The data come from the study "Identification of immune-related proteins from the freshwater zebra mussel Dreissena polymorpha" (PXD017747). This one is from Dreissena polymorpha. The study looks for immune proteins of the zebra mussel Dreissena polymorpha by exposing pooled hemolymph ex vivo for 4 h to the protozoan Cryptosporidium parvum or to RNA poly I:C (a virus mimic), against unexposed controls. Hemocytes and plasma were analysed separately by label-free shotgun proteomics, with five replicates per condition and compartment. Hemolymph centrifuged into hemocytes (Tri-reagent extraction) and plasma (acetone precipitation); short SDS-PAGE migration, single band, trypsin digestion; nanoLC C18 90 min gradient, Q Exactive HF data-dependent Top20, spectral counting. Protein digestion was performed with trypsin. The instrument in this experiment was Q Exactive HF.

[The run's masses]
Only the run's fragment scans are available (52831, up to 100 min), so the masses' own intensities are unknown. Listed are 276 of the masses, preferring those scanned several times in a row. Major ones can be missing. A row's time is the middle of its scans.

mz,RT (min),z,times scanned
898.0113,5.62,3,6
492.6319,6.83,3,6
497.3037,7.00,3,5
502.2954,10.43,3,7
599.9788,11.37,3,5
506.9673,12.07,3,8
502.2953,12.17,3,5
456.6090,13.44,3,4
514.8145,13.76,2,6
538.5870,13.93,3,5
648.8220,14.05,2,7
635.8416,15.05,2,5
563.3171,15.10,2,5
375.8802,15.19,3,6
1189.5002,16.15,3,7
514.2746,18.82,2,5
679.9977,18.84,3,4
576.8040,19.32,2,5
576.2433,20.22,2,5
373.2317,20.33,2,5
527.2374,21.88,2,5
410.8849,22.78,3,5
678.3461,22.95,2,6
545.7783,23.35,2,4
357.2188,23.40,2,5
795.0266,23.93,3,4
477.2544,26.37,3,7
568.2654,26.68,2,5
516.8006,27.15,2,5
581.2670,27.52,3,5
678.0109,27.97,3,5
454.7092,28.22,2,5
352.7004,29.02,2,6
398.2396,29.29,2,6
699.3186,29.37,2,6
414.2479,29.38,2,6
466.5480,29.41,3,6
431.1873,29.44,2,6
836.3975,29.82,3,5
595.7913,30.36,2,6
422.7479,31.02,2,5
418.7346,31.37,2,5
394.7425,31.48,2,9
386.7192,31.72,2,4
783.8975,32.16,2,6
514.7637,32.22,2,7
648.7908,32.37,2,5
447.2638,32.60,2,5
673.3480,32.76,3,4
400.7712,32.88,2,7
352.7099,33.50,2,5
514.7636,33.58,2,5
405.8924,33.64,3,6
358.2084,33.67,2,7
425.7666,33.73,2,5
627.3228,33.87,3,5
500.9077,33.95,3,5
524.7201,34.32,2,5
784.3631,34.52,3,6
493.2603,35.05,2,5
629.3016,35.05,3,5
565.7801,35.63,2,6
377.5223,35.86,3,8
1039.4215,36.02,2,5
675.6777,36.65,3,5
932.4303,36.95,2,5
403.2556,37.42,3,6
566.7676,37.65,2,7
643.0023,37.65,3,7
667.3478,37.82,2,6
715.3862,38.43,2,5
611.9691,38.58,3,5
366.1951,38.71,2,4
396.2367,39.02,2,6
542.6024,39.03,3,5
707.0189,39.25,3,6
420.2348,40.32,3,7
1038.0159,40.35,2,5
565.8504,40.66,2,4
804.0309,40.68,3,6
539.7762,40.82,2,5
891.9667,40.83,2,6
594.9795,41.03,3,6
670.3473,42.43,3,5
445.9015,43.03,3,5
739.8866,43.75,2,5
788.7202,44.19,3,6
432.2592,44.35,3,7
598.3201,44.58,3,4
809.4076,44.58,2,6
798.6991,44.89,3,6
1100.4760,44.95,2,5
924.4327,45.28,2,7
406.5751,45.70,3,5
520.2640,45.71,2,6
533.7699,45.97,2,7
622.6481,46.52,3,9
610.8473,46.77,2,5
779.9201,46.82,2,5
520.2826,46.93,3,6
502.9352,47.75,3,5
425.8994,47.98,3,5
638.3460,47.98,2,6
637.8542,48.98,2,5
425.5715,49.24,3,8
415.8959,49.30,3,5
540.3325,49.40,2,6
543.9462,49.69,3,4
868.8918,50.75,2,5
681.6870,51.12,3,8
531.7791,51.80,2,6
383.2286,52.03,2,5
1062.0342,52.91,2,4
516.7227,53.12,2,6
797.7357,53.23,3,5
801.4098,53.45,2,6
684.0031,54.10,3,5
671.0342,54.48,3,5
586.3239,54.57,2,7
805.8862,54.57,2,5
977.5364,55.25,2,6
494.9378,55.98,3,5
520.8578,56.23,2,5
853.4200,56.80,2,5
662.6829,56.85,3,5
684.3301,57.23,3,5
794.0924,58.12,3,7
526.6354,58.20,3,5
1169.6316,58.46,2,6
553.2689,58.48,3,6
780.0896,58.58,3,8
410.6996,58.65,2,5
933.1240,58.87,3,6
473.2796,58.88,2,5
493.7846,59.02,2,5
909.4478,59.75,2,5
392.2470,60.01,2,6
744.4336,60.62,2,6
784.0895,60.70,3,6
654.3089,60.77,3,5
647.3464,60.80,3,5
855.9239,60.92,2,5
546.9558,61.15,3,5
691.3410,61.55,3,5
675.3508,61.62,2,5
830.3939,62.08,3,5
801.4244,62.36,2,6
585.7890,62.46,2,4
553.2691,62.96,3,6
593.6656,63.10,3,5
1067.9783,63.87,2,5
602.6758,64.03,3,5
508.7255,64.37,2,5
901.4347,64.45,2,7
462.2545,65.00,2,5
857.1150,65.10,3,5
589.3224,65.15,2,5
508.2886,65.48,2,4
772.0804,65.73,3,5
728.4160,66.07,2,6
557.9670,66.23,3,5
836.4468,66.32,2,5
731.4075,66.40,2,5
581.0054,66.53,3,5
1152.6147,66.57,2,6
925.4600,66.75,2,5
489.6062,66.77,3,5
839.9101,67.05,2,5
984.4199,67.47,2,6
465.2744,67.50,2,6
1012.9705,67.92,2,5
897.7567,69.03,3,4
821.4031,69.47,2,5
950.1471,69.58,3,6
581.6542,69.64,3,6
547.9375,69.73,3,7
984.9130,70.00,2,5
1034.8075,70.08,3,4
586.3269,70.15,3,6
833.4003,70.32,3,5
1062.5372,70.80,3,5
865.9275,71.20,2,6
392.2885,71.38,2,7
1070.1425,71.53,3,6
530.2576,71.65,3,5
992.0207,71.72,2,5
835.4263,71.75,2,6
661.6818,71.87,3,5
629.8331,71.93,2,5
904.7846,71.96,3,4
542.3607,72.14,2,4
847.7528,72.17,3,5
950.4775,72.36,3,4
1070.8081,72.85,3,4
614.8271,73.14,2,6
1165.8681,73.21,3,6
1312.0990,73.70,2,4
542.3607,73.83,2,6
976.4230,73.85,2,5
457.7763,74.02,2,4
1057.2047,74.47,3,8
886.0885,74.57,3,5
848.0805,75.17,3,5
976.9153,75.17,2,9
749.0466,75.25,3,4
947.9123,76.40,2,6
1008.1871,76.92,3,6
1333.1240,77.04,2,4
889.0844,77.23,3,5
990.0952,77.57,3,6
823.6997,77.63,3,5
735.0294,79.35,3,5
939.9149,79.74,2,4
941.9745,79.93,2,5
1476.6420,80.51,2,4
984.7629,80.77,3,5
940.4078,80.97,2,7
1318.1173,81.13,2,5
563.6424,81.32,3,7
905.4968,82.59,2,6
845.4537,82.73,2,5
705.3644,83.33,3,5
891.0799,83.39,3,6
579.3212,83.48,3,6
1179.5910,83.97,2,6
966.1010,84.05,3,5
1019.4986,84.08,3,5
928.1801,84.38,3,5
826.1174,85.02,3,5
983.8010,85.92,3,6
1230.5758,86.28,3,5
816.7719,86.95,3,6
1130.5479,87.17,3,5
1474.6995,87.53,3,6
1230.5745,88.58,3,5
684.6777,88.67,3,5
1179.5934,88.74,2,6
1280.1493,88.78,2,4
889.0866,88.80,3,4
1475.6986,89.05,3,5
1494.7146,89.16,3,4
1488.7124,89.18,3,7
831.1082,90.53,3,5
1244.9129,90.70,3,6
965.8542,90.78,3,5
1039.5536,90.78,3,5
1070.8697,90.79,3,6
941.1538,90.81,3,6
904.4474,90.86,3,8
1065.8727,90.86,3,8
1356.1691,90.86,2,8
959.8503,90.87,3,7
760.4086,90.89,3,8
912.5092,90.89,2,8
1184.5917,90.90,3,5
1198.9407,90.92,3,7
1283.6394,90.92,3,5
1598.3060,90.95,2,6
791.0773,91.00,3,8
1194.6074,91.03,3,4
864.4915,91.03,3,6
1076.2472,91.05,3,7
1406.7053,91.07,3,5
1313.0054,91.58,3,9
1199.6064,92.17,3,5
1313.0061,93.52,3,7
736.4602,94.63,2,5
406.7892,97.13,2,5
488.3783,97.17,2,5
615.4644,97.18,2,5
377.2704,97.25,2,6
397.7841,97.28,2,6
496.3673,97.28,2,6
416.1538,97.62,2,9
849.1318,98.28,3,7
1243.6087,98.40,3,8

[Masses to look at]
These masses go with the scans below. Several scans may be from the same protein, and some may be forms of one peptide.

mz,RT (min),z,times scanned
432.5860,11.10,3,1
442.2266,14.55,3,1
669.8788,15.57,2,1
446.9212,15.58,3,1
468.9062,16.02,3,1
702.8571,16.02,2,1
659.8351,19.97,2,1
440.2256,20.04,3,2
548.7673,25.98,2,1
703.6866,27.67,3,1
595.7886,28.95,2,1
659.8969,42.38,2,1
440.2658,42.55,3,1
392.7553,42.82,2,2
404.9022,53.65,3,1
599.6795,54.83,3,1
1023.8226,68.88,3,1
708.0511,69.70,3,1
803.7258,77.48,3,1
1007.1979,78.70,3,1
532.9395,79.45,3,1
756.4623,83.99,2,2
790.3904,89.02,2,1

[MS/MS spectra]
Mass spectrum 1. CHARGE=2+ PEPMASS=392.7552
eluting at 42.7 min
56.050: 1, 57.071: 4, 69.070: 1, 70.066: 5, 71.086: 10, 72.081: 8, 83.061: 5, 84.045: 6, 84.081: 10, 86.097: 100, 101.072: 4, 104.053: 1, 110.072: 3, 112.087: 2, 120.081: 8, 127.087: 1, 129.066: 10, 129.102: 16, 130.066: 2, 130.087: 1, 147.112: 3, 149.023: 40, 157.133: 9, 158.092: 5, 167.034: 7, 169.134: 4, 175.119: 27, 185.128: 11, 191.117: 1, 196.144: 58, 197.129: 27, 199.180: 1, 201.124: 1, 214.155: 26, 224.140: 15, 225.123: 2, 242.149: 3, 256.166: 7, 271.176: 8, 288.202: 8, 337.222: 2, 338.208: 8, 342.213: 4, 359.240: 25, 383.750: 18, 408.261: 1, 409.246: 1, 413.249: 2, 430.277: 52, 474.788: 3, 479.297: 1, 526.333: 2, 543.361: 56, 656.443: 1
Peak assignments:
m/z 84.045: immonium Q-NH3
m/z 86.097: immonium L/I
m/z 101.072: a1
m/z 112.087: immonium R-NH3
m/z 157.133: internal LA-CO
m/z 158.092: y1-NH3
m/z 175.119: y1
m/z 185.128: internal LA
m/z 214.155: a2
m/z 224.140: b2-H2O
m/z 225.123: b2-NH3
m/z 242.149: b2
m/z 256.166: internal LAA
m/z 271.176: y2-NH3
m/z 288.202: y2
m/z 337.222: b3-H2O
m/z 338.208: b3-NH3
m/z 342.213: y3-NH3
m/z 359.240: y3
m/z 383.750: precursor-H2O²⁺
m/z 408.261: b4-H2O
m/z 409.246: b4-NH3
m/z 413.249: y4-NH3
m/z 430.277: y4
m/z 479.297: b5-H2O
m/z 526.333: y5-NH3
m/z 543.361: y5
m/z 656.443: y6
Top candidate: QILAAIR - 99%
Source protein: Large ribosomal subunit protein eL6 (DPMN_010615, A0A9D4RZ92)

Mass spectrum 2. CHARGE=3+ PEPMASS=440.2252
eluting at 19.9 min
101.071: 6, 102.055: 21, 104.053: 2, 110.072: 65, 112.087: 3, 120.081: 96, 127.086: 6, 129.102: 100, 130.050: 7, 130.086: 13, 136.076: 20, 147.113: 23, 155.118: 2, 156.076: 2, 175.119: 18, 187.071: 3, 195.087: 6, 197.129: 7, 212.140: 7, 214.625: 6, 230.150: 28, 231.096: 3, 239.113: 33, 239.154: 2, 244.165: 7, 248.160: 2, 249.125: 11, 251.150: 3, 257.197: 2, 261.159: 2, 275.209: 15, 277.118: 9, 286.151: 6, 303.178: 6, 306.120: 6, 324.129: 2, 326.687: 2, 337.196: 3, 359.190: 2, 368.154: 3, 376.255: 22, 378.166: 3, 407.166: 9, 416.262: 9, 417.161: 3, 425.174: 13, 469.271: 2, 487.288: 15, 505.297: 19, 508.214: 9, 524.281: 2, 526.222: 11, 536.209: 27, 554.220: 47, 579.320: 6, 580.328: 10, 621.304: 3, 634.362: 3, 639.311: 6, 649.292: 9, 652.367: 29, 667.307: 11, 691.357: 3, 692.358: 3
Peak assignments:
m/z 102.055: immonium E
m/z 110.072: immonium H
m/z 120.081: immonium F
m/z 129.102: y1-H2O
m/z 130.086: y1-NH3
m/z 147.113: y1
m/z 187.071: internal EG
m/z 212.140: internal TK-H2O
m/z 230.150: internal TK
m/z 231.096: internal TE
m/z 239.113: b2
m/z 249.125: internal FE-CO
m/z 257.197: y2-H2O
m/z 261.159: internal IF
m/z 275.209: y2
m/z 277.118: internal FE
m/z 326.687: y5²⁺
m/z 359.190: internal ETK
m/z 368.154: b3
m/z 376.255: y3
m/z 378.166: internal FET
m/z 407.166: b4-H2O
m/z 417.161: internal TEGE
m/z 425.174: b4
m/z 487.288: y4-H2O
m/z 505.297: y4
m/z 526.222: a5
m/z 536.209: b5-H2O
m/z 554.220: b5
m/z 634.362: y5-H2O
m/z 639.311: a6
m/z 649.292: b6-H2O
m/z 652.367: y5
m/z 667.307: b6
Top candidate: HTEGEIFETKK - 99%
Source protein: Large ribosomal subunit protein eL6 (DPMN_010615, A0A9D4RZ92)

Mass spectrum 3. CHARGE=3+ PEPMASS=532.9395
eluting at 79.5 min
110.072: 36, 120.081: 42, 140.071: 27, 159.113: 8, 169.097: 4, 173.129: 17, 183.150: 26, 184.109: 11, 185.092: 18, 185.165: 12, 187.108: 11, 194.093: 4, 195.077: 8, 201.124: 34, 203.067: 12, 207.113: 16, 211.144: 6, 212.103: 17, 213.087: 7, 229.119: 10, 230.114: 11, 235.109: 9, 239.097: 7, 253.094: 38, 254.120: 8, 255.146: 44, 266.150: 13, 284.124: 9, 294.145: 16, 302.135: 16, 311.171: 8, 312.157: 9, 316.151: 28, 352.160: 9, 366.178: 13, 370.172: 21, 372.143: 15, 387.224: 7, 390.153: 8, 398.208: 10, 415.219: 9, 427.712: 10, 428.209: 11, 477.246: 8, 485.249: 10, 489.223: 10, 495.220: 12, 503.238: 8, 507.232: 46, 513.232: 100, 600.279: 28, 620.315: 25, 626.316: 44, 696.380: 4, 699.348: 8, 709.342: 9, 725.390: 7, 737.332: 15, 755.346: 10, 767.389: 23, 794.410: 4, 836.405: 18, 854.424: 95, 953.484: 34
Peak assignments:
m/z 110.072: immonium H
m/z 120.081: immonium F
m/z 159.113: internal VS-CO
m/z 169.097: internal VS-H2O
m/z 173.129: internal TV-CO
m/z 187.108: internal VS
m/z 201.124: internal TV
m/z 203.067: internal SD
m/z 207.113: internal SF-CO
m/z 212.103: b2-H2O
m/z 213.087: b2-NH3
m/z 229.119: internal DI
m/z 230.114: b2
m/z 235.109: internal SF
m/z 253.094: internal HD
m/z 254.120: y4²⁺
m/z 255.146: y2
m/z 284.124: internal VSD-H2O
m/z 302.135: internal VSD
m/z 311.171: b3-H2O
m/z 312.157: b3-NH3
m/z 316.151: internal SDI
m/z 352.160: y3-H2O
m/z 366.178: internal LHD
m/z 370.172: y3
m/z 390.153: internal HDH
m/z 398.208: b4-H2O
m/z 415.219: internal VSDI
m/z 427.712: y7²⁺
m/z 477.246: y8²⁺
m/z 485.249: internal SFLH
m/z 489.223: y4-H2O
m/z 503.238: internal LHDH
m/z 507.232: y4
m/z 513.232: b5-H2O
m/z 620.315: y5
m/z 626.316: b6-H2O
m/z 725.390: b7-H2O
m/z 767.389: y6
m/z 836.405: y7-H2O
m/z 854.424: y7
m/z 953.484: y8
Top candidate: QTVSDIVSFLHDHV - 99%
Source protein: Alpha/beta hydrolase fold-3 domain-containing protein (DPMN_006844, A0A9D4RXU5)

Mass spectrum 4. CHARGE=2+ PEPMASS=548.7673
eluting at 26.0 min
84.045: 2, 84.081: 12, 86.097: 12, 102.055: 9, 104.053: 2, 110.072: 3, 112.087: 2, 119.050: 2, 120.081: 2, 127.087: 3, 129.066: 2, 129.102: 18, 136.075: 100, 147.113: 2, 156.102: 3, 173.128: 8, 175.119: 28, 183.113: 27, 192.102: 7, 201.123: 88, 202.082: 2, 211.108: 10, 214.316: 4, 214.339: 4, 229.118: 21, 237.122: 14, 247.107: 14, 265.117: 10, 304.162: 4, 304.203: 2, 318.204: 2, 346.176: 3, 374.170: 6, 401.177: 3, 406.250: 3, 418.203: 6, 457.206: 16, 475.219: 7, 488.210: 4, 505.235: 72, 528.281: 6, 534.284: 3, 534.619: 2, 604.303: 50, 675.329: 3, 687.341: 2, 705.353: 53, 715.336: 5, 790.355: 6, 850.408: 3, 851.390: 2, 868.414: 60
Peak assignments:
m/z 84.045: immonium E-H2O
m/z 102.055: a1
m/z 112.087: immonium R-NH3
m/z 136.075: immonium Y
m/z 175.119: y1
m/z 201.123: a2
m/z 202.082: internal SN
m/z 211.108: b2-H2O
m/z 229.118: b2
m/z 237.122: internal YT-CO
m/z 247.107: internal YT-H2O
m/z 265.117: internal YT
m/z 304.162: y2
m/z 374.170: b3-H2O
m/z 401.177: y3-NH3
m/z 418.203: y3
m/z 475.219: b4-H2O
m/z 488.210: y4-NH3
m/z 505.235: y4
m/z 604.303: y5
m/z 687.341: y6-H2O
m/z 705.353: y6
m/z 850.408: y7-H2O
m/z 851.390: y7-NH3
m/z 868.414: y7
Top candidate: EVYTVSNER - 99%
Source protein: Large ribosomal subunit protein eL6 (DPMN_010615, A0A9D4RZ92)

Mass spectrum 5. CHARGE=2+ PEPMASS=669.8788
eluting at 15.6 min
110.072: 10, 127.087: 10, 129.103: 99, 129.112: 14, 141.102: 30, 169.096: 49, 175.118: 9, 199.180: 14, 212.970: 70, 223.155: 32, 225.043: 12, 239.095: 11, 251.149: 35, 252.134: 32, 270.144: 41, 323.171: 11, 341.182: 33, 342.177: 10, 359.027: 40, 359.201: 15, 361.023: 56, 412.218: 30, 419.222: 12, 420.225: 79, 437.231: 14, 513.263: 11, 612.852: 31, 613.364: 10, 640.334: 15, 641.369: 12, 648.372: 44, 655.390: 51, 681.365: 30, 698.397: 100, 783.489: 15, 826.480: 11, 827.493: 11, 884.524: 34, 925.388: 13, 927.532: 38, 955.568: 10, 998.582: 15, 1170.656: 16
Peak assignments:
m/z 129.112: immonium R
m/z 141.102: a2
m/z 169.096: b2
m/z 175.118: y1
m/z 252.134: b3-H2O
m/z 270.144: b3
m/z 323.171: b4-H2O
m/z 341.182: b4
m/z 342.177: y3-NH3
m/z 359.201: y3
m/z 412.218: b5
m/z 513.263: b6
m/z 613.364: a7
m/z 641.369: b7
m/z 681.365: y6-NH3
m/z 698.397: y6
m/z 826.480: y7
m/z 927.532: y8
m/z 998.582: y9
m/z 1170.656: y11
Top candidate: APTAATKPK(carb)APSR - 80%; else APTAATK(carb)PKAPSR - 5%
The doubt is over which residue is modified.
Source protein: Large ribosomal subunit protein eL6 (DPMN_010615, A0A9D4RZ92)

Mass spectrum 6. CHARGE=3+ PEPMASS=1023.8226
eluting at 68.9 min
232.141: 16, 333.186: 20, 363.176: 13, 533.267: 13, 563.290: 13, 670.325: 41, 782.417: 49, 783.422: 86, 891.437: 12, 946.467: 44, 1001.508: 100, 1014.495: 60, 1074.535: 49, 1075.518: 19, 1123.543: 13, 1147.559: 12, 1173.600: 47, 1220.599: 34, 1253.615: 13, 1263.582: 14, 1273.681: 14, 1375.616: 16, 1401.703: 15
Peak assignments:
m/z 333.186: y3
m/z 363.176: internal PQH
m/z 533.267: y5
m/z 563.290: b5
m/z 670.325: y6
m/z 783.422: y7
m/z 946.467: y8
m/z 1074.535: y9
m/z 1173.600: y10
m/z 1375.616: b13-H2O
m/z 1401.703: y12
Top candidate: LSPQHPYPAATDDC(cam)LEVVQYLHAEASR selected as M+2 - 90%
Source protein: Alpha/beta hydrolase fold-3 domain-containing protein (DPMN_006844, A0A9D4RXU5)

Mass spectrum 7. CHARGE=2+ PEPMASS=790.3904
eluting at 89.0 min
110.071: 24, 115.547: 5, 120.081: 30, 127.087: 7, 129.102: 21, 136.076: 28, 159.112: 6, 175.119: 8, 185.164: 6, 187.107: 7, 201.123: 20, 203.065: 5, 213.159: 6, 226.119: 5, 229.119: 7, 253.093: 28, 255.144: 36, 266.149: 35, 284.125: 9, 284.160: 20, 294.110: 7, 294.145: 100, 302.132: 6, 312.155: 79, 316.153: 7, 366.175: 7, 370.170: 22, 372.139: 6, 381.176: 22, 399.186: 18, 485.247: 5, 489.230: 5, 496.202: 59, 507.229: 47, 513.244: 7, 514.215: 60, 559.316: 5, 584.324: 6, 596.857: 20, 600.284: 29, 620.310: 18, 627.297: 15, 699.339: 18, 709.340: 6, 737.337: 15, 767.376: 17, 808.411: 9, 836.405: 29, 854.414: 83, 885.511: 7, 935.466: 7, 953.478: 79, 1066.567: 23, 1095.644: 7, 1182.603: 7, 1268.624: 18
Against scan 3, this peptide measures about 17.03 Da lighter. The peaks in common include that scan's y2, y3, y4, y5, y6, y7 and y8.
Peak assignments:
m/z 110.071: immonium H
m/z 120.081: immonium F
m/z 159.112: internal VS-CO
m/z 185.164: internal IV-CO
m/z 187.107: internal VS
m/z 201.123: internal TV
m/z 203.065: internal SD
m/z 213.159: internal IV
m/z 229.119: internal DI
m/z 253.093: internal HD
m/z 255.144: y2
m/z 284.125: internal VSD-H2O
m/z 284.160: a3
m/z 294.145: b3-H2O
m/z 302.132: internal VSD
m/z 312.155: b3
m/z 366.175: internal LHD
m/z 370.170: y3
m/z 381.176: b4-H2O
m/z 399.186: b4
m/z 485.247: internal SFLH
m/z 496.202: b5-H2O
m/z 507.229: y4
m/z 513.244: internal FLHD
m/z 514.215: b5
m/z 620.310: y5
m/z 627.297: b6
m/z 709.340: b7-NH3
m/z 767.376: y6
m/z 836.405: y7-H2O
m/z 854.414: y7
m/z 935.466: y8-H2O
m/z 953.478: y8
m/z 1066.567: y9
m/z 1268.624: y11
Top candidate: (pyro)-QTVSDIVSFLHDHV - 99%
Source protein: Alpha/beta hydrolase fold-3 domain-containing protein (DPMN_006844, A0A9D4RXU5)

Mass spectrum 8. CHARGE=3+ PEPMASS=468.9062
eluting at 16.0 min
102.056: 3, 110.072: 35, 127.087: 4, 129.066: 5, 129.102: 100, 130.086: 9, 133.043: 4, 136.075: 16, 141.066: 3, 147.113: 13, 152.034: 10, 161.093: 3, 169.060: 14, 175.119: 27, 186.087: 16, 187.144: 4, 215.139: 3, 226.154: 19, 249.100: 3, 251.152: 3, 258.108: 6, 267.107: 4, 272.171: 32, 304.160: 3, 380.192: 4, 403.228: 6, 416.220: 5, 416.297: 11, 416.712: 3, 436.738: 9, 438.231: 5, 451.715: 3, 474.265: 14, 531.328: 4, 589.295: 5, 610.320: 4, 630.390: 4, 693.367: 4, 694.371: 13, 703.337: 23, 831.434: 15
Peak assignments:
m/z 102.056: immonium E
m/z 169.060: b2-NH3
m/z 175.119: y1
m/z 186.087: b2
m/z 304.160: y2
m/z 403.228: y3
m/z 416.220: y7²⁺
m/z 474.265: y4
m/z 589.295: y5
m/z 610.320: y11²⁺
m/z 703.337: y6
m/z 831.434: y7
Top candidate: GQSSTIKNDAVER - 99%
Source protein: V-SNARE coiled-coil homology domain-containing protein (DPMN_100117, A0A9D4LGW5)

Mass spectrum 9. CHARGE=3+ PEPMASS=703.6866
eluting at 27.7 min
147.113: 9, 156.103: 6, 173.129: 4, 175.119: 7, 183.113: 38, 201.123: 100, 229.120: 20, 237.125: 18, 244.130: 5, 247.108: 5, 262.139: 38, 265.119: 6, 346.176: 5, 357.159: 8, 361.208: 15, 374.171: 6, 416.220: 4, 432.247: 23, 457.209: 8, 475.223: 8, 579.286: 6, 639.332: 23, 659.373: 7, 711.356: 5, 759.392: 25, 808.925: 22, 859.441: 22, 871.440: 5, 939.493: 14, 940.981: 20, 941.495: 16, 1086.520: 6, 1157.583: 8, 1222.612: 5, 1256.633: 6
Peak assignments:
m/z 147.113: y1
m/z 201.123: a2
m/z 229.120: b2
m/z 237.125: internal YT-CO
m/z 244.130: y2-H2O
m/z 247.108: internal YT-H2O
m/z 262.139: y2
m/z 265.119: internal YT
m/z 361.208: y3
m/z 374.171: b3-H2O
m/z 432.247: y4
m/z 475.223: b4-H2O
m/z 659.373: y6
m/z 759.392: y13²⁺
m/z 808.925: y14²⁺
m/z 859.441: y15²⁺
m/z 940.981: y16²⁺
Top candidate: EVYTVSNERKEDQVAVDK - 99%
Source protein: Large ribosomal subunit protein eL6 (DPMN_010615, A0A9D4RZ92)

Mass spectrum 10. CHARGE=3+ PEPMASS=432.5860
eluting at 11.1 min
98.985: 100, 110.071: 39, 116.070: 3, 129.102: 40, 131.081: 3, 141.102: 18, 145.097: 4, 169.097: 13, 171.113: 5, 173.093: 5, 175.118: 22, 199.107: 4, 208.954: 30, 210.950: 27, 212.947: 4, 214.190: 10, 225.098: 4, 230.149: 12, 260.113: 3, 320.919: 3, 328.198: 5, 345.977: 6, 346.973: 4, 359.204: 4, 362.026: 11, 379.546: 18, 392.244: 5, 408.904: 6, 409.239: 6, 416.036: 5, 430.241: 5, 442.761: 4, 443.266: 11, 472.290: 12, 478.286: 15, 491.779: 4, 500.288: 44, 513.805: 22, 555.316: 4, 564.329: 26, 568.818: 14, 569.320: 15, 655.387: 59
Peak assignments:
m/z 141.102: a2
m/z 169.097: b2
m/z 175.118: y1
m/z 328.198: y6²⁺
m/z 359.204: y3
m/z 392.244: y7²⁺
m/z 408.904: y12³⁺
m/z 409.239: y12³⁺ 13C
m/z 430.241: y4
m/z 442.761: y8²⁺
m/z 478.286: y9²⁺
m/z 513.805: y10²⁺
m/z 555.316: y11-H2O²⁺
m/z 564.329: y11²⁺
m/z 655.387: y6
Top candidate: APTAATKPKAPSR - 99%
Source protein: Large ribosomal subunit protein eL6 (DPMN_010615, A0A9D4RZ92)

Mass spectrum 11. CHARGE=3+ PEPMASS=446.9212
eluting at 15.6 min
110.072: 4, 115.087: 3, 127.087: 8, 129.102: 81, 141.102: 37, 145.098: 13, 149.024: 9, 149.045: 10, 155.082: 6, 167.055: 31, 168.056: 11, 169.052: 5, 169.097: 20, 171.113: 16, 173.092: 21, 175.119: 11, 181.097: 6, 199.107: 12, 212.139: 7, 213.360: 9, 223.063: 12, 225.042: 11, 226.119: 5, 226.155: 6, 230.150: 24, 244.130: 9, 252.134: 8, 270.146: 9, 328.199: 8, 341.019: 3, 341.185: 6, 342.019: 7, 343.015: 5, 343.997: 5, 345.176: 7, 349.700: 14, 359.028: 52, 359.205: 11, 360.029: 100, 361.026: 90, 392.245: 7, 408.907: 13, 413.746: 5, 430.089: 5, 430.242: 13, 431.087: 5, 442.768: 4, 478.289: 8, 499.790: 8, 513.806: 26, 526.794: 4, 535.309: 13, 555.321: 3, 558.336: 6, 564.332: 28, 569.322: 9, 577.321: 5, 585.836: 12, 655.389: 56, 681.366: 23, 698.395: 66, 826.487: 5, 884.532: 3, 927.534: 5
Peak assignments:
m/z 141.102: a2
m/z 169.097: b2
m/z 175.119: y1
m/z 226.119: internal TAA-H2O
m/z 244.130: internal TAA
m/z 252.134: b3-H2O
m/z 270.146: b3
m/z 328.199: y6²⁺
m/z 341.185: b4
m/z 345.176: internal TAAT
m/z 359.205: y3
m/z 413.746: y7²⁺
m/z 430.242: y4
m/z 499.790: y9²⁺
m/z 526.794: y10-NH3²⁺
m/z 535.309: y10²⁺
m/z 558.336: y5
m/z 577.321: y11-NH3²⁺
m/z 585.836: y11²⁺
m/z 655.389: y6
m/z 826.487: y7
m/z 927.534: y8
Top candidate: APTAATK(carb)PKAPSR - 45%; else APTAATKPK(carb)APSR - 35%
The doubt is over which residue is modified.
Source protein: Large ribosomal subunit protein eL6 (DPMN_010615, A0A9D4RZ92), if the peptide is right

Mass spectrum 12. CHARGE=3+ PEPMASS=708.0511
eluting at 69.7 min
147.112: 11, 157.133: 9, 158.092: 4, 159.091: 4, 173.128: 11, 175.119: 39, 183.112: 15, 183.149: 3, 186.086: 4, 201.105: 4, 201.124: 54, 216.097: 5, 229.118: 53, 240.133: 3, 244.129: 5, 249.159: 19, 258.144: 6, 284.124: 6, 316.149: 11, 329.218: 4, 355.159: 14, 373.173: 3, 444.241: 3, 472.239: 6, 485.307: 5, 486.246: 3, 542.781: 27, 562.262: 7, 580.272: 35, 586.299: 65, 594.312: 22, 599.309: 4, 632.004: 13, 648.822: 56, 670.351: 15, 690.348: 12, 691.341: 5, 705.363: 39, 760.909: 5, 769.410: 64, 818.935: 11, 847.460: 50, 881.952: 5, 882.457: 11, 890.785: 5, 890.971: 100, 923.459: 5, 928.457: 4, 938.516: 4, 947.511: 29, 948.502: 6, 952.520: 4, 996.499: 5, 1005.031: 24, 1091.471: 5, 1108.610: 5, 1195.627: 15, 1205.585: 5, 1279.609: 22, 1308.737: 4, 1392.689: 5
Peak assignments:
m/z 158.092: y1-NH3
m/z 175.119: y1
m/z 201.124: a2
m/z 229.118: b2
m/z 240.133: internal ISG-H2O
m/z 244.129: internal SGV
m/z 258.144: internal ISG
m/z 316.149: internal DIS
m/z 373.173: internal DISG
m/z 542.781: y8²⁺
m/z 586.299: y4
m/z 648.822: y10²⁺
m/z 670.351: y17³⁺
m/z 705.363: y11²⁺
m/z 769.410: y12²⁺
m/z 847.460: y14²⁺
m/z 882.457: y15-NH3²⁺
m/z 890.971: y15²⁺
m/z 928.457: y7
m/z 938.516: y16-H2O²⁺
m/z 947.511: y16²⁺
m/z 1005.031: y17²⁺
m/z 1279.609: y10-NH3
m/z 1392.689: y11-NH3
Top candidate: IDISGVKLPDRLNDTYFR - 99%
Source protein: Large ribosomal subunit protein eL6 (DPMN_010615, A0A9D4RZ92)

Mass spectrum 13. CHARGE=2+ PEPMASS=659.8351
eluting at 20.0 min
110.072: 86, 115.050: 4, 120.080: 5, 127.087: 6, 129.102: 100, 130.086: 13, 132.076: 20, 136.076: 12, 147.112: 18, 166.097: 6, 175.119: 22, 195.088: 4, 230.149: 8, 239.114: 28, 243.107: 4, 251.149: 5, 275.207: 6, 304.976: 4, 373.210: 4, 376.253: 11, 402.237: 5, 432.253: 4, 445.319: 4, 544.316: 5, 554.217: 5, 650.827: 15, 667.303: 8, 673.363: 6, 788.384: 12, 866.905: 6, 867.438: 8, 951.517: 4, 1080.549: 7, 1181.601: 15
The same neutral mass as scan 2, in a different charge state and at about the same time. Shared peaks include scan 2's b2, b5, b6, y1, y2 and y3.
Peak assignments:
m/z 110.072: immonium H
m/z 120.080: immonium F
m/z 129.102: y1-H2O
m/z 130.086: y1-NH3
m/z 147.112: y1
m/z 230.149: internal TK
m/z 239.114: b2
m/z 275.207: y2
m/z 376.253: y3
m/z 554.217: b5
m/z 650.827: precursor-H2O²⁺
m/z 667.303: b6
m/z 951.517: y8
m/z 1080.549: y9
m/z 1181.601: y10
Top candidate: HTEGEIFETKK - 99%
Source protein: Large ribosomal subunit protein eL6 (DPMN_010615, A0A9D4RZ92)

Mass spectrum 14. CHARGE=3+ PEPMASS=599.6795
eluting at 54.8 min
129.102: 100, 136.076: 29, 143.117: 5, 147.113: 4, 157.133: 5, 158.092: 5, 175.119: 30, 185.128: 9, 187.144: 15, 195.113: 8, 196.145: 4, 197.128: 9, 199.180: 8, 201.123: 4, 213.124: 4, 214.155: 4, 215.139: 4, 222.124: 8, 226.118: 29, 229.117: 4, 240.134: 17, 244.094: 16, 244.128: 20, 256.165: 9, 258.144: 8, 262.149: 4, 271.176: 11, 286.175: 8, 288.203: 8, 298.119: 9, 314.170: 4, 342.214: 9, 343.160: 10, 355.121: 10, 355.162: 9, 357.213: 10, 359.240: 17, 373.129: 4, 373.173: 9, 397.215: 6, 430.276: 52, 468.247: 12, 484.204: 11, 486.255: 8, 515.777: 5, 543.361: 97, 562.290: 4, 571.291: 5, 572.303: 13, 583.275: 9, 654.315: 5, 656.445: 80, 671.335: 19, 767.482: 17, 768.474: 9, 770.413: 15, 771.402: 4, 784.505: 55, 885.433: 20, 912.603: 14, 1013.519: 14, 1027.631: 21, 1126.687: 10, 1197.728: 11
Against scan 1, this peptide measures about 1012.52 Da heavier. Recurring here: scan 1's y1, y2, y3, y4, y5 and y6.
Peak assignments:
m/z 157.133: internal LA-CO
m/z 158.092: y1-NH3
m/z 175.119: y1
m/z 185.128: internal LA
m/z 240.134: b2-H2O
m/z 244.094: internal DQ
m/z 244.128: internal DK
m/z 256.165: internal LAA
m/z 258.144: b2
m/z 271.176: y2-NH3
m/z 288.203: y2
m/z 342.214: y3-NH3
m/z 343.160: internal DQV
m/z 355.162: b3-H2O
m/z 359.240: y3
m/z 373.173: b3
m/z 430.276: y4
m/z 484.204: b4-NH3
m/z 543.361: y5
m/z 562.290: b10-H2O²⁺
m/z 571.291: b10²⁺
m/z 583.275: b5-NH3
m/z 654.315: b6-NH3
m/z 656.445: y6
m/z 671.335: b6
m/z 767.482: y7-NH3
m/z 770.413: b7
m/z 784.505: y7
m/z 885.433: b8
m/z 912.603: y8
m/z 1013.519: b9
m/z 1027.631: y9
m/z 1126.687: y10
m/z 1197.728: y11
Top candidate: KEDQVAVDKQILAAIR - 99%
Source protein: Large ribosomal subunit protein eL6 (DPMN_010615, A0A9D4RZ92)

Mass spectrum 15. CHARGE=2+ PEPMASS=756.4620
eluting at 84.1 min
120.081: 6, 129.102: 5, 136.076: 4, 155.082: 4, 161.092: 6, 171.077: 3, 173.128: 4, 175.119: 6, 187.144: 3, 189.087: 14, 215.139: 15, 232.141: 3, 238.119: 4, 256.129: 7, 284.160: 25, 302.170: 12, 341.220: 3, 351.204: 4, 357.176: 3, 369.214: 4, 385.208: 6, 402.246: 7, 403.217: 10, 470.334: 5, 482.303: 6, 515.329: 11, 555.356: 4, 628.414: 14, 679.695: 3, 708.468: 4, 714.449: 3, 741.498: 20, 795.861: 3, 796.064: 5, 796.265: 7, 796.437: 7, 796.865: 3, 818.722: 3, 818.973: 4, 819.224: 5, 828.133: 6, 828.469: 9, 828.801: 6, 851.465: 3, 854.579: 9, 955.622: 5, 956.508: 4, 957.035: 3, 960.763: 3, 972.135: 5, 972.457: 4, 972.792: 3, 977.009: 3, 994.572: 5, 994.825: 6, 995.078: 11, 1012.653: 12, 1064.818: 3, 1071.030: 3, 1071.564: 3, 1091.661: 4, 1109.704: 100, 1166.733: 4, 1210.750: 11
Peak assignments:
m/z 155.082: internal PG
m/z 161.092: a2
m/z 171.077: b2-H2O
m/z 175.119: y1
m/z 187.144: internal IT-CO
m/z 189.087: b2
m/z 215.139: internal IT
m/z 232.141: y2
m/z 238.119: internal TPG-H2O
m/z 256.129: internal TPG
m/z 284.160: b3-H2O
m/z 302.170: b3
m/z 341.220: internal LVAG
m/z 357.176: internal TPGT
m/z 369.214: internal ITPG
m/z 385.208: b4-H2O
m/z 402.246: y4
m/z 403.217: b4
m/z 515.329: y5
m/z 555.356: y11²⁺
m/z 628.414: y6
m/z 741.498: y7
m/z 854.579: y8
m/z 955.622: y9
m/z 1012.653: y10
m/z 1109.704: y11
m/z 1210.750: y12
Top candidate: TSITPGTILILVAGR - 99%
Source protein: Large ribosomal subunit protein eL6 (DPMN_010615, A0A9D4RZ92)

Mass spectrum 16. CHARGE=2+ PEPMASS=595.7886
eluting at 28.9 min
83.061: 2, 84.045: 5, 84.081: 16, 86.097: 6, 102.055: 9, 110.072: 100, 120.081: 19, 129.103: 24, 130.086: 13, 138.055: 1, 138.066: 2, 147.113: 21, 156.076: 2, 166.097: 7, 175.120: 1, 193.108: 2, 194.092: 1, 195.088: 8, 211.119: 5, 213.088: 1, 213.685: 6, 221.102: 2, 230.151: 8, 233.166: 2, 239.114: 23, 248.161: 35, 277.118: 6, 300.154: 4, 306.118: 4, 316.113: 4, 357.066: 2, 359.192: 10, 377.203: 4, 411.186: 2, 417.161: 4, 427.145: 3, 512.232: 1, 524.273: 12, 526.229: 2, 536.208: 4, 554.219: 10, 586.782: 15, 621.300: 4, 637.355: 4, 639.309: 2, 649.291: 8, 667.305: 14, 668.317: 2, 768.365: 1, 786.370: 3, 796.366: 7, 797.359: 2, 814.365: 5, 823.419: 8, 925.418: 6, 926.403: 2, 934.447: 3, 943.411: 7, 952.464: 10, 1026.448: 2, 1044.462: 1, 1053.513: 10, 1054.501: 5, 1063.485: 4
Relative to scan 2, this peptide measures about 128.09 Da lighter. The peaks in common include that scan's b2, b5, b6 and y1. Shifted by that mass: scan 2's y3 to 248.161 (y2 here), y4 to 377.203 (y3 here), y5 to 524.273 (y4 here).
Peak assignments:
m/z 84.045: immonium E-H2O
m/z 84.081: immonium K-NH3
m/z 86.097: immonium L/I
m/z 102.055: immonium E
m/z 110.072: immonium H
m/z 120.081: immonium F
m/z 129.103: y1-H2O
m/z 130.086: y1-NH3
m/z 147.113: y1
m/z 211.119: a2
m/z 221.102: b2-H2O
m/z 230.151: y2-H2O
m/z 239.114: b2
m/z 248.161: y2
m/z 277.118: internal FE
m/z 300.154: internal GEI
m/z 316.113: internal EGE
m/z 359.192: y3-H2O
m/z 377.203: y3
m/z 417.161: internal TEGE
m/z 524.273: y4
m/z 526.229: a5
m/z 536.208: b5-H2O
m/z 554.219: b5
m/z 586.782: precursor-H2O²⁺
m/z 637.355: y5
m/z 639.309: a6
m/z 649.291: b6-H2O
m/z 667.305: b6
m/z 796.366: b7-H2O
m/z 814.365: b7
m/z 823.419: y7
m/z 925.418: b8-H2O
m/z 934.447: y8-H2O
m/z 943.411: b8
m/z 952.464: y8
m/z 1026.448: b9-H2O
m/z 1044.462: b9
m/z 1053.513: y9
Top candidate: HTEGEIFETK - 99%
Source protein: Large ribosomal subunit protein eL6 (DPMN_010615, A0A9D4RZ92)

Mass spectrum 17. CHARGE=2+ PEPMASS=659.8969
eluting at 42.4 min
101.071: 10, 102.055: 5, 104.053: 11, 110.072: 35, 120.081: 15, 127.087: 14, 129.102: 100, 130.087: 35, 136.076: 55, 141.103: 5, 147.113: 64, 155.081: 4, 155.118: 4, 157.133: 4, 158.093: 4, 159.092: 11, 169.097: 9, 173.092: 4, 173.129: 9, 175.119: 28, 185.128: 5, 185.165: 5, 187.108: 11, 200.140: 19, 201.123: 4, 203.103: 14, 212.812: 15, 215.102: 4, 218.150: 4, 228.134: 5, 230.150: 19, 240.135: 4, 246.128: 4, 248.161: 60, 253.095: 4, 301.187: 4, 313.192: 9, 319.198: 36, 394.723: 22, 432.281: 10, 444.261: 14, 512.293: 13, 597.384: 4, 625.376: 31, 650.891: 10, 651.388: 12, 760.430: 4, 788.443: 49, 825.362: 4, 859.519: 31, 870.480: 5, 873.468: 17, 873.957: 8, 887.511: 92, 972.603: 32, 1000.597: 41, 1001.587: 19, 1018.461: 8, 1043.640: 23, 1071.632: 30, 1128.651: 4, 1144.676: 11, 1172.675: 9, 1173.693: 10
Peak assignments:
m/z 101.071: immonium Q
m/z 129.102: y1-H2O
m/z 130.087: y1-NH3
m/z 136.076: immonium Y
m/z 147.113: y1
m/z 155.081: internal AT-H2O
m/z 157.133: internal IA-CO
m/z 173.092: internal AT
m/z 185.128: internal IA
m/z 200.140: internal IN-CO
m/z 228.134: internal IN
m/z 230.150: y2-H2O
m/z 248.161: y2
m/z 301.187: y3-H2O
m/z 313.192: b5²⁺
m/z 319.198: y3
m/z 394.723: b6²⁺
m/z 432.281: y4
m/z 444.261: b7²⁺
m/z 512.293: b4
m/z 597.384: a5
m/z 625.376: b5
m/z 650.891: precursor-H2O²⁺
m/z 651.388: precursor-NH3²⁺
m/z 788.443: b6
m/z 859.519: a7
m/z 870.480: b7-NH3
m/z 887.511: b7
m/z 972.603: a8
m/z 1000.597: b8
m/z 1043.640: a9
m/z 1071.632: b9
m/z 1144.676: y10-H2O
m/z 1172.675: b10
Top candidate: RINQIYVIATK - 99%
Source protein: Large ribosomal subunit protein eL6 (DPMN_010615, A0A9D4RZ92)

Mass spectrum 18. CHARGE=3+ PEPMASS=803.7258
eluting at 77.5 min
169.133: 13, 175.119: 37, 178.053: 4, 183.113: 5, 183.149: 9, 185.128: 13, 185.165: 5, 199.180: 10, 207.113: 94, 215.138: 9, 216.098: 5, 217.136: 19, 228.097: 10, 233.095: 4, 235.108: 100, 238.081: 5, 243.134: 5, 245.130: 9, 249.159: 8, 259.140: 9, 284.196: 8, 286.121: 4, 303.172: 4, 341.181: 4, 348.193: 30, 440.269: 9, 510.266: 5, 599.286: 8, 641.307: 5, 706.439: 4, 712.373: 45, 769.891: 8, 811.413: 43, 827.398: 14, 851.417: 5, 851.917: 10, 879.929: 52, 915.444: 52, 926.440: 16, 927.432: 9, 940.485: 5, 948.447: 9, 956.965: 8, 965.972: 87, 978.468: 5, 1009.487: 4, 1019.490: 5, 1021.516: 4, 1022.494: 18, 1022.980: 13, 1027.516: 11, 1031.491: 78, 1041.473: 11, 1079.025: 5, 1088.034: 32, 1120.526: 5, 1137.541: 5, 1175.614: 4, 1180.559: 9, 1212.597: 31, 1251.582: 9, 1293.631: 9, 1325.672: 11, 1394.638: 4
Peak assignments:
m/z 175.119: y1
m/z 207.113: a2
m/z 217.136: internal IM-CO
m/z 233.095: internal MT
m/z 235.108: b2
m/z 245.130: internal IM
m/z 259.140: y2-NH3
m/z 348.193: b3
m/z 510.266: y4
m/z 599.286: y10²⁺
m/z 641.307: y5
m/z 712.373: y12²⁺
m/z 769.891: y13²⁺
m/z 811.413: y7
m/z 851.417: y14²⁺
m/z 879.929: y15²⁺
m/z 915.444: y16²⁺
m/z 926.440: y8
m/z 956.965: y17-H2O²⁺
m/z 965.972: y17²⁺
m/z 1022.494: y18-H2O²⁺
m/z 1022.980: b18-H2O²⁺
m/z 1031.491: y18²⁺
m/z 1041.473: y9
m/z 1079.025: y19-H2O²⁺
m/z 1088.034: y19²⁺
m/z 1212.597: b11
m/z 1293.631: y11-NH3
Top candidate: AYIMTAGYDIIRDDGIMYATR - 99%
Source protein: Alpha/beta hydrolase fold-3 domain-containing protein (DPMN_006844, A0A9D4RXU5)

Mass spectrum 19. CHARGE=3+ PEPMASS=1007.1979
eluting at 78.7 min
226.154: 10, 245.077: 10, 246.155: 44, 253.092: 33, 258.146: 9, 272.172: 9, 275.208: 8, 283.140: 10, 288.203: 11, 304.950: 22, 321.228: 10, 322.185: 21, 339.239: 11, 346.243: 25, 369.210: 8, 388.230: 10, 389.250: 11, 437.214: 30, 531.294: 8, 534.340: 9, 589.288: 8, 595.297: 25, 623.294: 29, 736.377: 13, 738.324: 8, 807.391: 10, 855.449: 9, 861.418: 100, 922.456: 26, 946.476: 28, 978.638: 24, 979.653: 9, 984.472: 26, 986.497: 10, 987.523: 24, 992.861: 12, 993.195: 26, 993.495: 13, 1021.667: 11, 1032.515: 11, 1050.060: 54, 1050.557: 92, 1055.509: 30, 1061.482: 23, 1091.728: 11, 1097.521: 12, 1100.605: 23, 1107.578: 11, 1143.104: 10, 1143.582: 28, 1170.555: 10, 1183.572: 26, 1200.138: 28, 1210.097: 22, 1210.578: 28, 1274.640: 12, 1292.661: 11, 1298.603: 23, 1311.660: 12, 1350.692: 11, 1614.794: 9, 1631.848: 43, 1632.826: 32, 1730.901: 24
Peak assignments: none made
Top candidate: none found

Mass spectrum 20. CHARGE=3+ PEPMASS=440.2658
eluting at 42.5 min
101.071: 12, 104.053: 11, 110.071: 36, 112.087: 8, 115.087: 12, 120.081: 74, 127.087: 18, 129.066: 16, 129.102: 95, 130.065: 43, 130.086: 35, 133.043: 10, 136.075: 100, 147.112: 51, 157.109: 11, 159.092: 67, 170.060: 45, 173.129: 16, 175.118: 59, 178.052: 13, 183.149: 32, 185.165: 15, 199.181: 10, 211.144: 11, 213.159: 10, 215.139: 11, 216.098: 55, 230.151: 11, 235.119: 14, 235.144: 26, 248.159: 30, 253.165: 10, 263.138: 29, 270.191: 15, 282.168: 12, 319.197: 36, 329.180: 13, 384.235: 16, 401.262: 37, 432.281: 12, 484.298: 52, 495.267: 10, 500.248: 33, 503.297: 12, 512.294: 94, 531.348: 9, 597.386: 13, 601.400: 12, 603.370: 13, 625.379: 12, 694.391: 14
Same neutral mass as scan 17, at another charge and at about the same time. Recurring here: scan 17's b4, b5, y1, y2, y3 and y4.
Peak assignments:
m/z 101.071: immonium Q
m/z 112.087: immonium R-NH3
m/z 127.087: b2-NH3²⁺
m/z 129.102: y1-H2O
m/z 130.086: y1-NH3
m/z 136.075: immonium Y
m/z 147.112: y1
m/z 230.151: y2-H2O
m/z 248.159: y2
m/z 253.165: b2-NH3
m/z 270.191: b2
m/z 319.197: y3
m/z 384.235: b3
m/z 432.281: y4
m/z 484.298: a4
m/z 495.267: b4-NH3
m/z 512.294: b4
m/z 531.348: y5
m/z 597.386: a5
m/z 625.379: b5
Top candidate: RINQIYVIATK - 99%
Source protein: Large ribosomal subunit protein eL6 (DPMN_010615, A0A9D4RZ92)

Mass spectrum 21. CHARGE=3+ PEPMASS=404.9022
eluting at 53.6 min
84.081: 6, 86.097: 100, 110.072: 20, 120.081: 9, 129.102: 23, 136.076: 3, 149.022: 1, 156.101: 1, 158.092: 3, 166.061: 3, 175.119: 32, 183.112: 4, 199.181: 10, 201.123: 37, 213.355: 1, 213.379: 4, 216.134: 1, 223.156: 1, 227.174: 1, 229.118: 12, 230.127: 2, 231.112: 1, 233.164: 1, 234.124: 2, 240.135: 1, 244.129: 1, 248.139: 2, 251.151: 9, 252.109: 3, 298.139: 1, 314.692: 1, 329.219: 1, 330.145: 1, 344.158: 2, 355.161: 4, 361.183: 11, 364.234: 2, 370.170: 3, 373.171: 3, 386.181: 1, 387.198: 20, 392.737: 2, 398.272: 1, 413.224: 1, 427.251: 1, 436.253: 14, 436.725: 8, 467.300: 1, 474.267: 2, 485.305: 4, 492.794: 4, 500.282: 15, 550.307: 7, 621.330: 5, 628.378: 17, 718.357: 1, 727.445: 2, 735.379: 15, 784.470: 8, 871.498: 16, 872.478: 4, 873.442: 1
Relative to scan 12, the neutral mass is about 909.45 Da lighter. Recurring here: scan 12's b2 and y1. Moved by the same mass, divided by the ion's charge: scan 12's y12²⁺ to 314.692 (y5²⁺ here), y14²⁺ to 392.737 (y7²⁺ here), y15²⁺ to 436.253 (y8²⁺ here), y16²⁺ to 492.794 (y9²⁺ here), y17²⁺ to 550.307 (y10²⁺ here).
Peak assignments:
m/z 84.081: immonium K-NH3
m/z 86.097: immonium L/I
m/z 158.092: y1-NH3
m/z 175.119: y1
m/z 201.123: a2
m/z 229.118: b2
m/z 244.129: internal SGV
m/z 314.692: y5²⁺
m/z 370.170: y3-NH3
m/z 373.171: internal DISG
m/z 387.198: y3
m/z 392.737: y7²⁺
m/z 427.251: y8-H2O²⁺
m/z 436.253: y8²⁺
m/z 492.794: y9²⁺
m/z 500.282: y4
m/z 550.307: y10²⁺
m/z 628.378: y5
m/z 727.445: y6
m/z 784.470: y7
m/z 871.498: y8
Top candidate: IDISGVKLPDR - 99%
Source protein: Large ribosomal subunit protein eL6 (DPMN_010615, A0A9D4RZ92)
Probable second peptide in the scan: LLLHNFIGER (3+, m/z 404.57): b2 227.174, y3 361.183, y4 474.267, y5 621.330, y6 735.379

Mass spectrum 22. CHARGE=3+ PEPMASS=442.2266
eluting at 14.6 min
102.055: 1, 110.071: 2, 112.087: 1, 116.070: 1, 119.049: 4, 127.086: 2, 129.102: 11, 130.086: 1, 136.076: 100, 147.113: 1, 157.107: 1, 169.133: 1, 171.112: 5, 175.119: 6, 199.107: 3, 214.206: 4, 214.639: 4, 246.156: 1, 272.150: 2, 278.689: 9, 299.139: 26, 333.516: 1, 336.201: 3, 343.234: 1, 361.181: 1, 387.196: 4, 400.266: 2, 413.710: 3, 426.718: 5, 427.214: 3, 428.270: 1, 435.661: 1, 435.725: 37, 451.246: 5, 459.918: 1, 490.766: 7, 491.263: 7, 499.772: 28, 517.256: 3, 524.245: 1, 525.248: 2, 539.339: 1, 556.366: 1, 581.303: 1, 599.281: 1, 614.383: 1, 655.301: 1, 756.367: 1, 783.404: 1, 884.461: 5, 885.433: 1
Peak assignments:
m/z 102.055: immonium E
m/z 112.087: immonium R-NH3
m/z 129.102: y1-H2O
m/z 130.086: y1-NH3
m/z 136.076: immonium Y
m/z 147.113: y1
m/z 171.112: internal PT-CO
m/z 199.107: internal PT
m/z 278.689: y4²⁺
m/z 299.139: a2
m/z 333.516: y8³⁺
m/z 336.201: y5²⁺
m/z 400.266: y3
m/z 451.246: y7²⁺
m/z 490.766: y8-H2O²⁺
m/z 491.263: y8-NH3²⁺
m/z 499.772: y8²⁺
m/z 539.339: y4-NH3
m/z 556.366: y4
m/z 581.303: y9²⁺
m/z 599.281: internal PTEDR
m/z 783.404: y6-NH3
m/z 884.461: y7-NH3
Top candidate: YYPTEDRPRK - 99%
Source protein: Large ribosomal subunit protein eL6 (DPMN_010615, A0A9D4RZ92)

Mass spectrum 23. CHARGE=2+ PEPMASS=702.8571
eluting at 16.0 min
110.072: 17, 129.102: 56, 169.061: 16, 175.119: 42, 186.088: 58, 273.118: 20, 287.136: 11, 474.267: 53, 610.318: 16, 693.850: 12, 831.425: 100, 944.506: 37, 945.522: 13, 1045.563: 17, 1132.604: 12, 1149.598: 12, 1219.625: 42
Same neutral mass as scan 8, at another charge and at about the same time. The peaks in common include scan 8's b2, y1, y4, y7 and y11²⁺.
Peak assignments:
m/z 169.061: b2-NH3
m/z 175.119: y1
m/z 186.088: b2
m/z 273.118: b3
m/z 287.136: y2-NH3
m/z 474.267: y4
m/z 610.318: y11²⁺
m/z 693.850: precursor-H2O²⁺
m/z 831.425: y7
m/z 944.506: y8
m/z 1045.563: y9
m/z 1132.604: y10
m/z 1219.625: y11
Top candidate: GQSSTIKNDAVER - 99%
Source protein: V-SNARE coiled-coil homology domain-containing protein (DPMN_100117, A0A9D4LGW5)

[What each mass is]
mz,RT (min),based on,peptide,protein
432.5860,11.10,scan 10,APTAATKPKAPSR,Large ribosomal subunit protein eL6 (A0A9D4RZ92)
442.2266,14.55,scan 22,YYPTEDRPRK,Large ribosomal subunit protein eL6 (A0A9D4RZ92)
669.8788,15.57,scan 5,APTAATKPK(carb)APSR (site uncertain),Large ribosomal subunit protein eL6 (A0A9D4RZ92)
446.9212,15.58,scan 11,APTAATK(carb)PKAPSR (only a guess),"Large ribosomal subunit protein eL6 (A0A9D4RZ92), if the peptide is right"
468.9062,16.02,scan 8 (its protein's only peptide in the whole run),GQSSTIKNDAVER,V-SNARE coiled-coil homology domain-containing protein (A0A9D4LGW5) (rests on one peptide)
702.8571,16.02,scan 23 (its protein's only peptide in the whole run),GQSSTIKNDAVER,V-SNARE coiled-coil homology domain-containing protein (A0A9D4LGW5) (rests on one peptide)
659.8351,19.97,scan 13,HTEGEIFETKK,Large ribosomal subunit protein eL6 (A0A9D4RZ92)
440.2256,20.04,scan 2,HTEGEIFETKK,Large ribosomal subunit protein eL6 (A0A9D4RZ92)
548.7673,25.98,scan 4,EVYTVSNER,Large ribosomal subunit protein eL6 (A0A9D4RZ92)
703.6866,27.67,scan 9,EVYTVSNERKEDQVAVDK,Large ribosomal subunit protein eL6 (A0A9D4RZ92)
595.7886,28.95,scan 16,HTEGEIFETK,Large ribosomal subunit protein eL6 (A0A9D4RZ92)
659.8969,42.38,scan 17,RINQIYVIATK,Large ribosomal subunit protein eL6 (A0A9D4RZ92)
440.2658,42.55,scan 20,RINQIYVIATK,Large ribosomal subunit protein eL6 (A0A9D4RZ92)
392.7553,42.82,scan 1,QILAAIR,Large ribosomal subunit protein eL6 (A0A9D4RZ92)
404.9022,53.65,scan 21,IDISGVKLPDR,Large ribosomal subunit protein eL6 (A0A9D4RZ92)
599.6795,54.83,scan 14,KEDQVAVDKQILAAIR,Large ribosomal subunit protein eL6 (A0A9D4RZ92)
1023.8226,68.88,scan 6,LSPQHPYPAATDDC(cam)LEVVQYLHAEASR selected as M+2,Alpha/beta hydrolase fold-3 domain-containing protein (A0A9D4RXU5)
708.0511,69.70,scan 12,IDISGVKLPDRLNDTYFR,Large ribosomal subunit protein eL6 (A0A9D4RZ92)
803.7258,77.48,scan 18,AYIMTAGYDIIRDDGIMYATR,Alpha/beta hydrolase fold-3 domain-containing protein (A0A9D4RXU5)
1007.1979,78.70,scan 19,unknown,-
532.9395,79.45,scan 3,QTVSDIVSFLHDHV,Alpha/beta hydrolase fold-3 domain-containing protein (A0A9D4RXU5)
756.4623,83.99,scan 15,TSITPGTILILVAGR,Large ribosomal subunit protein eL6 (A0A9D4RZ92)
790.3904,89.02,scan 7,(pyro)-QTVSDIVSFLHDHV,Alpha/beta hydrolase fold-3 domain-containing protein (A0A9D4RXU5)

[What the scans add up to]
- Scans 1, 2, 4, 5, 9, 10, 12, 13, 14, 15, 16, 17, 20, 21 and 22: 12 peptides of Large ribosomal subunit protein eL6 (DPMN_010615, A0A9D4RZ92). These scans cover residues 2-14, 39-48, 65-79, 111-121, 124-141 and 150-185 of its 214 residues. Scan 11 may belong here too.
- Scans 3, 6, 7 and 18: 3 peptides of Alpha/beta hydrolase fold-3 domain-containing protein (DPMN_006844, A0A9D4RXU5). These scans cover residues 65-91, 254-274 and 309-322 of its 322 residues.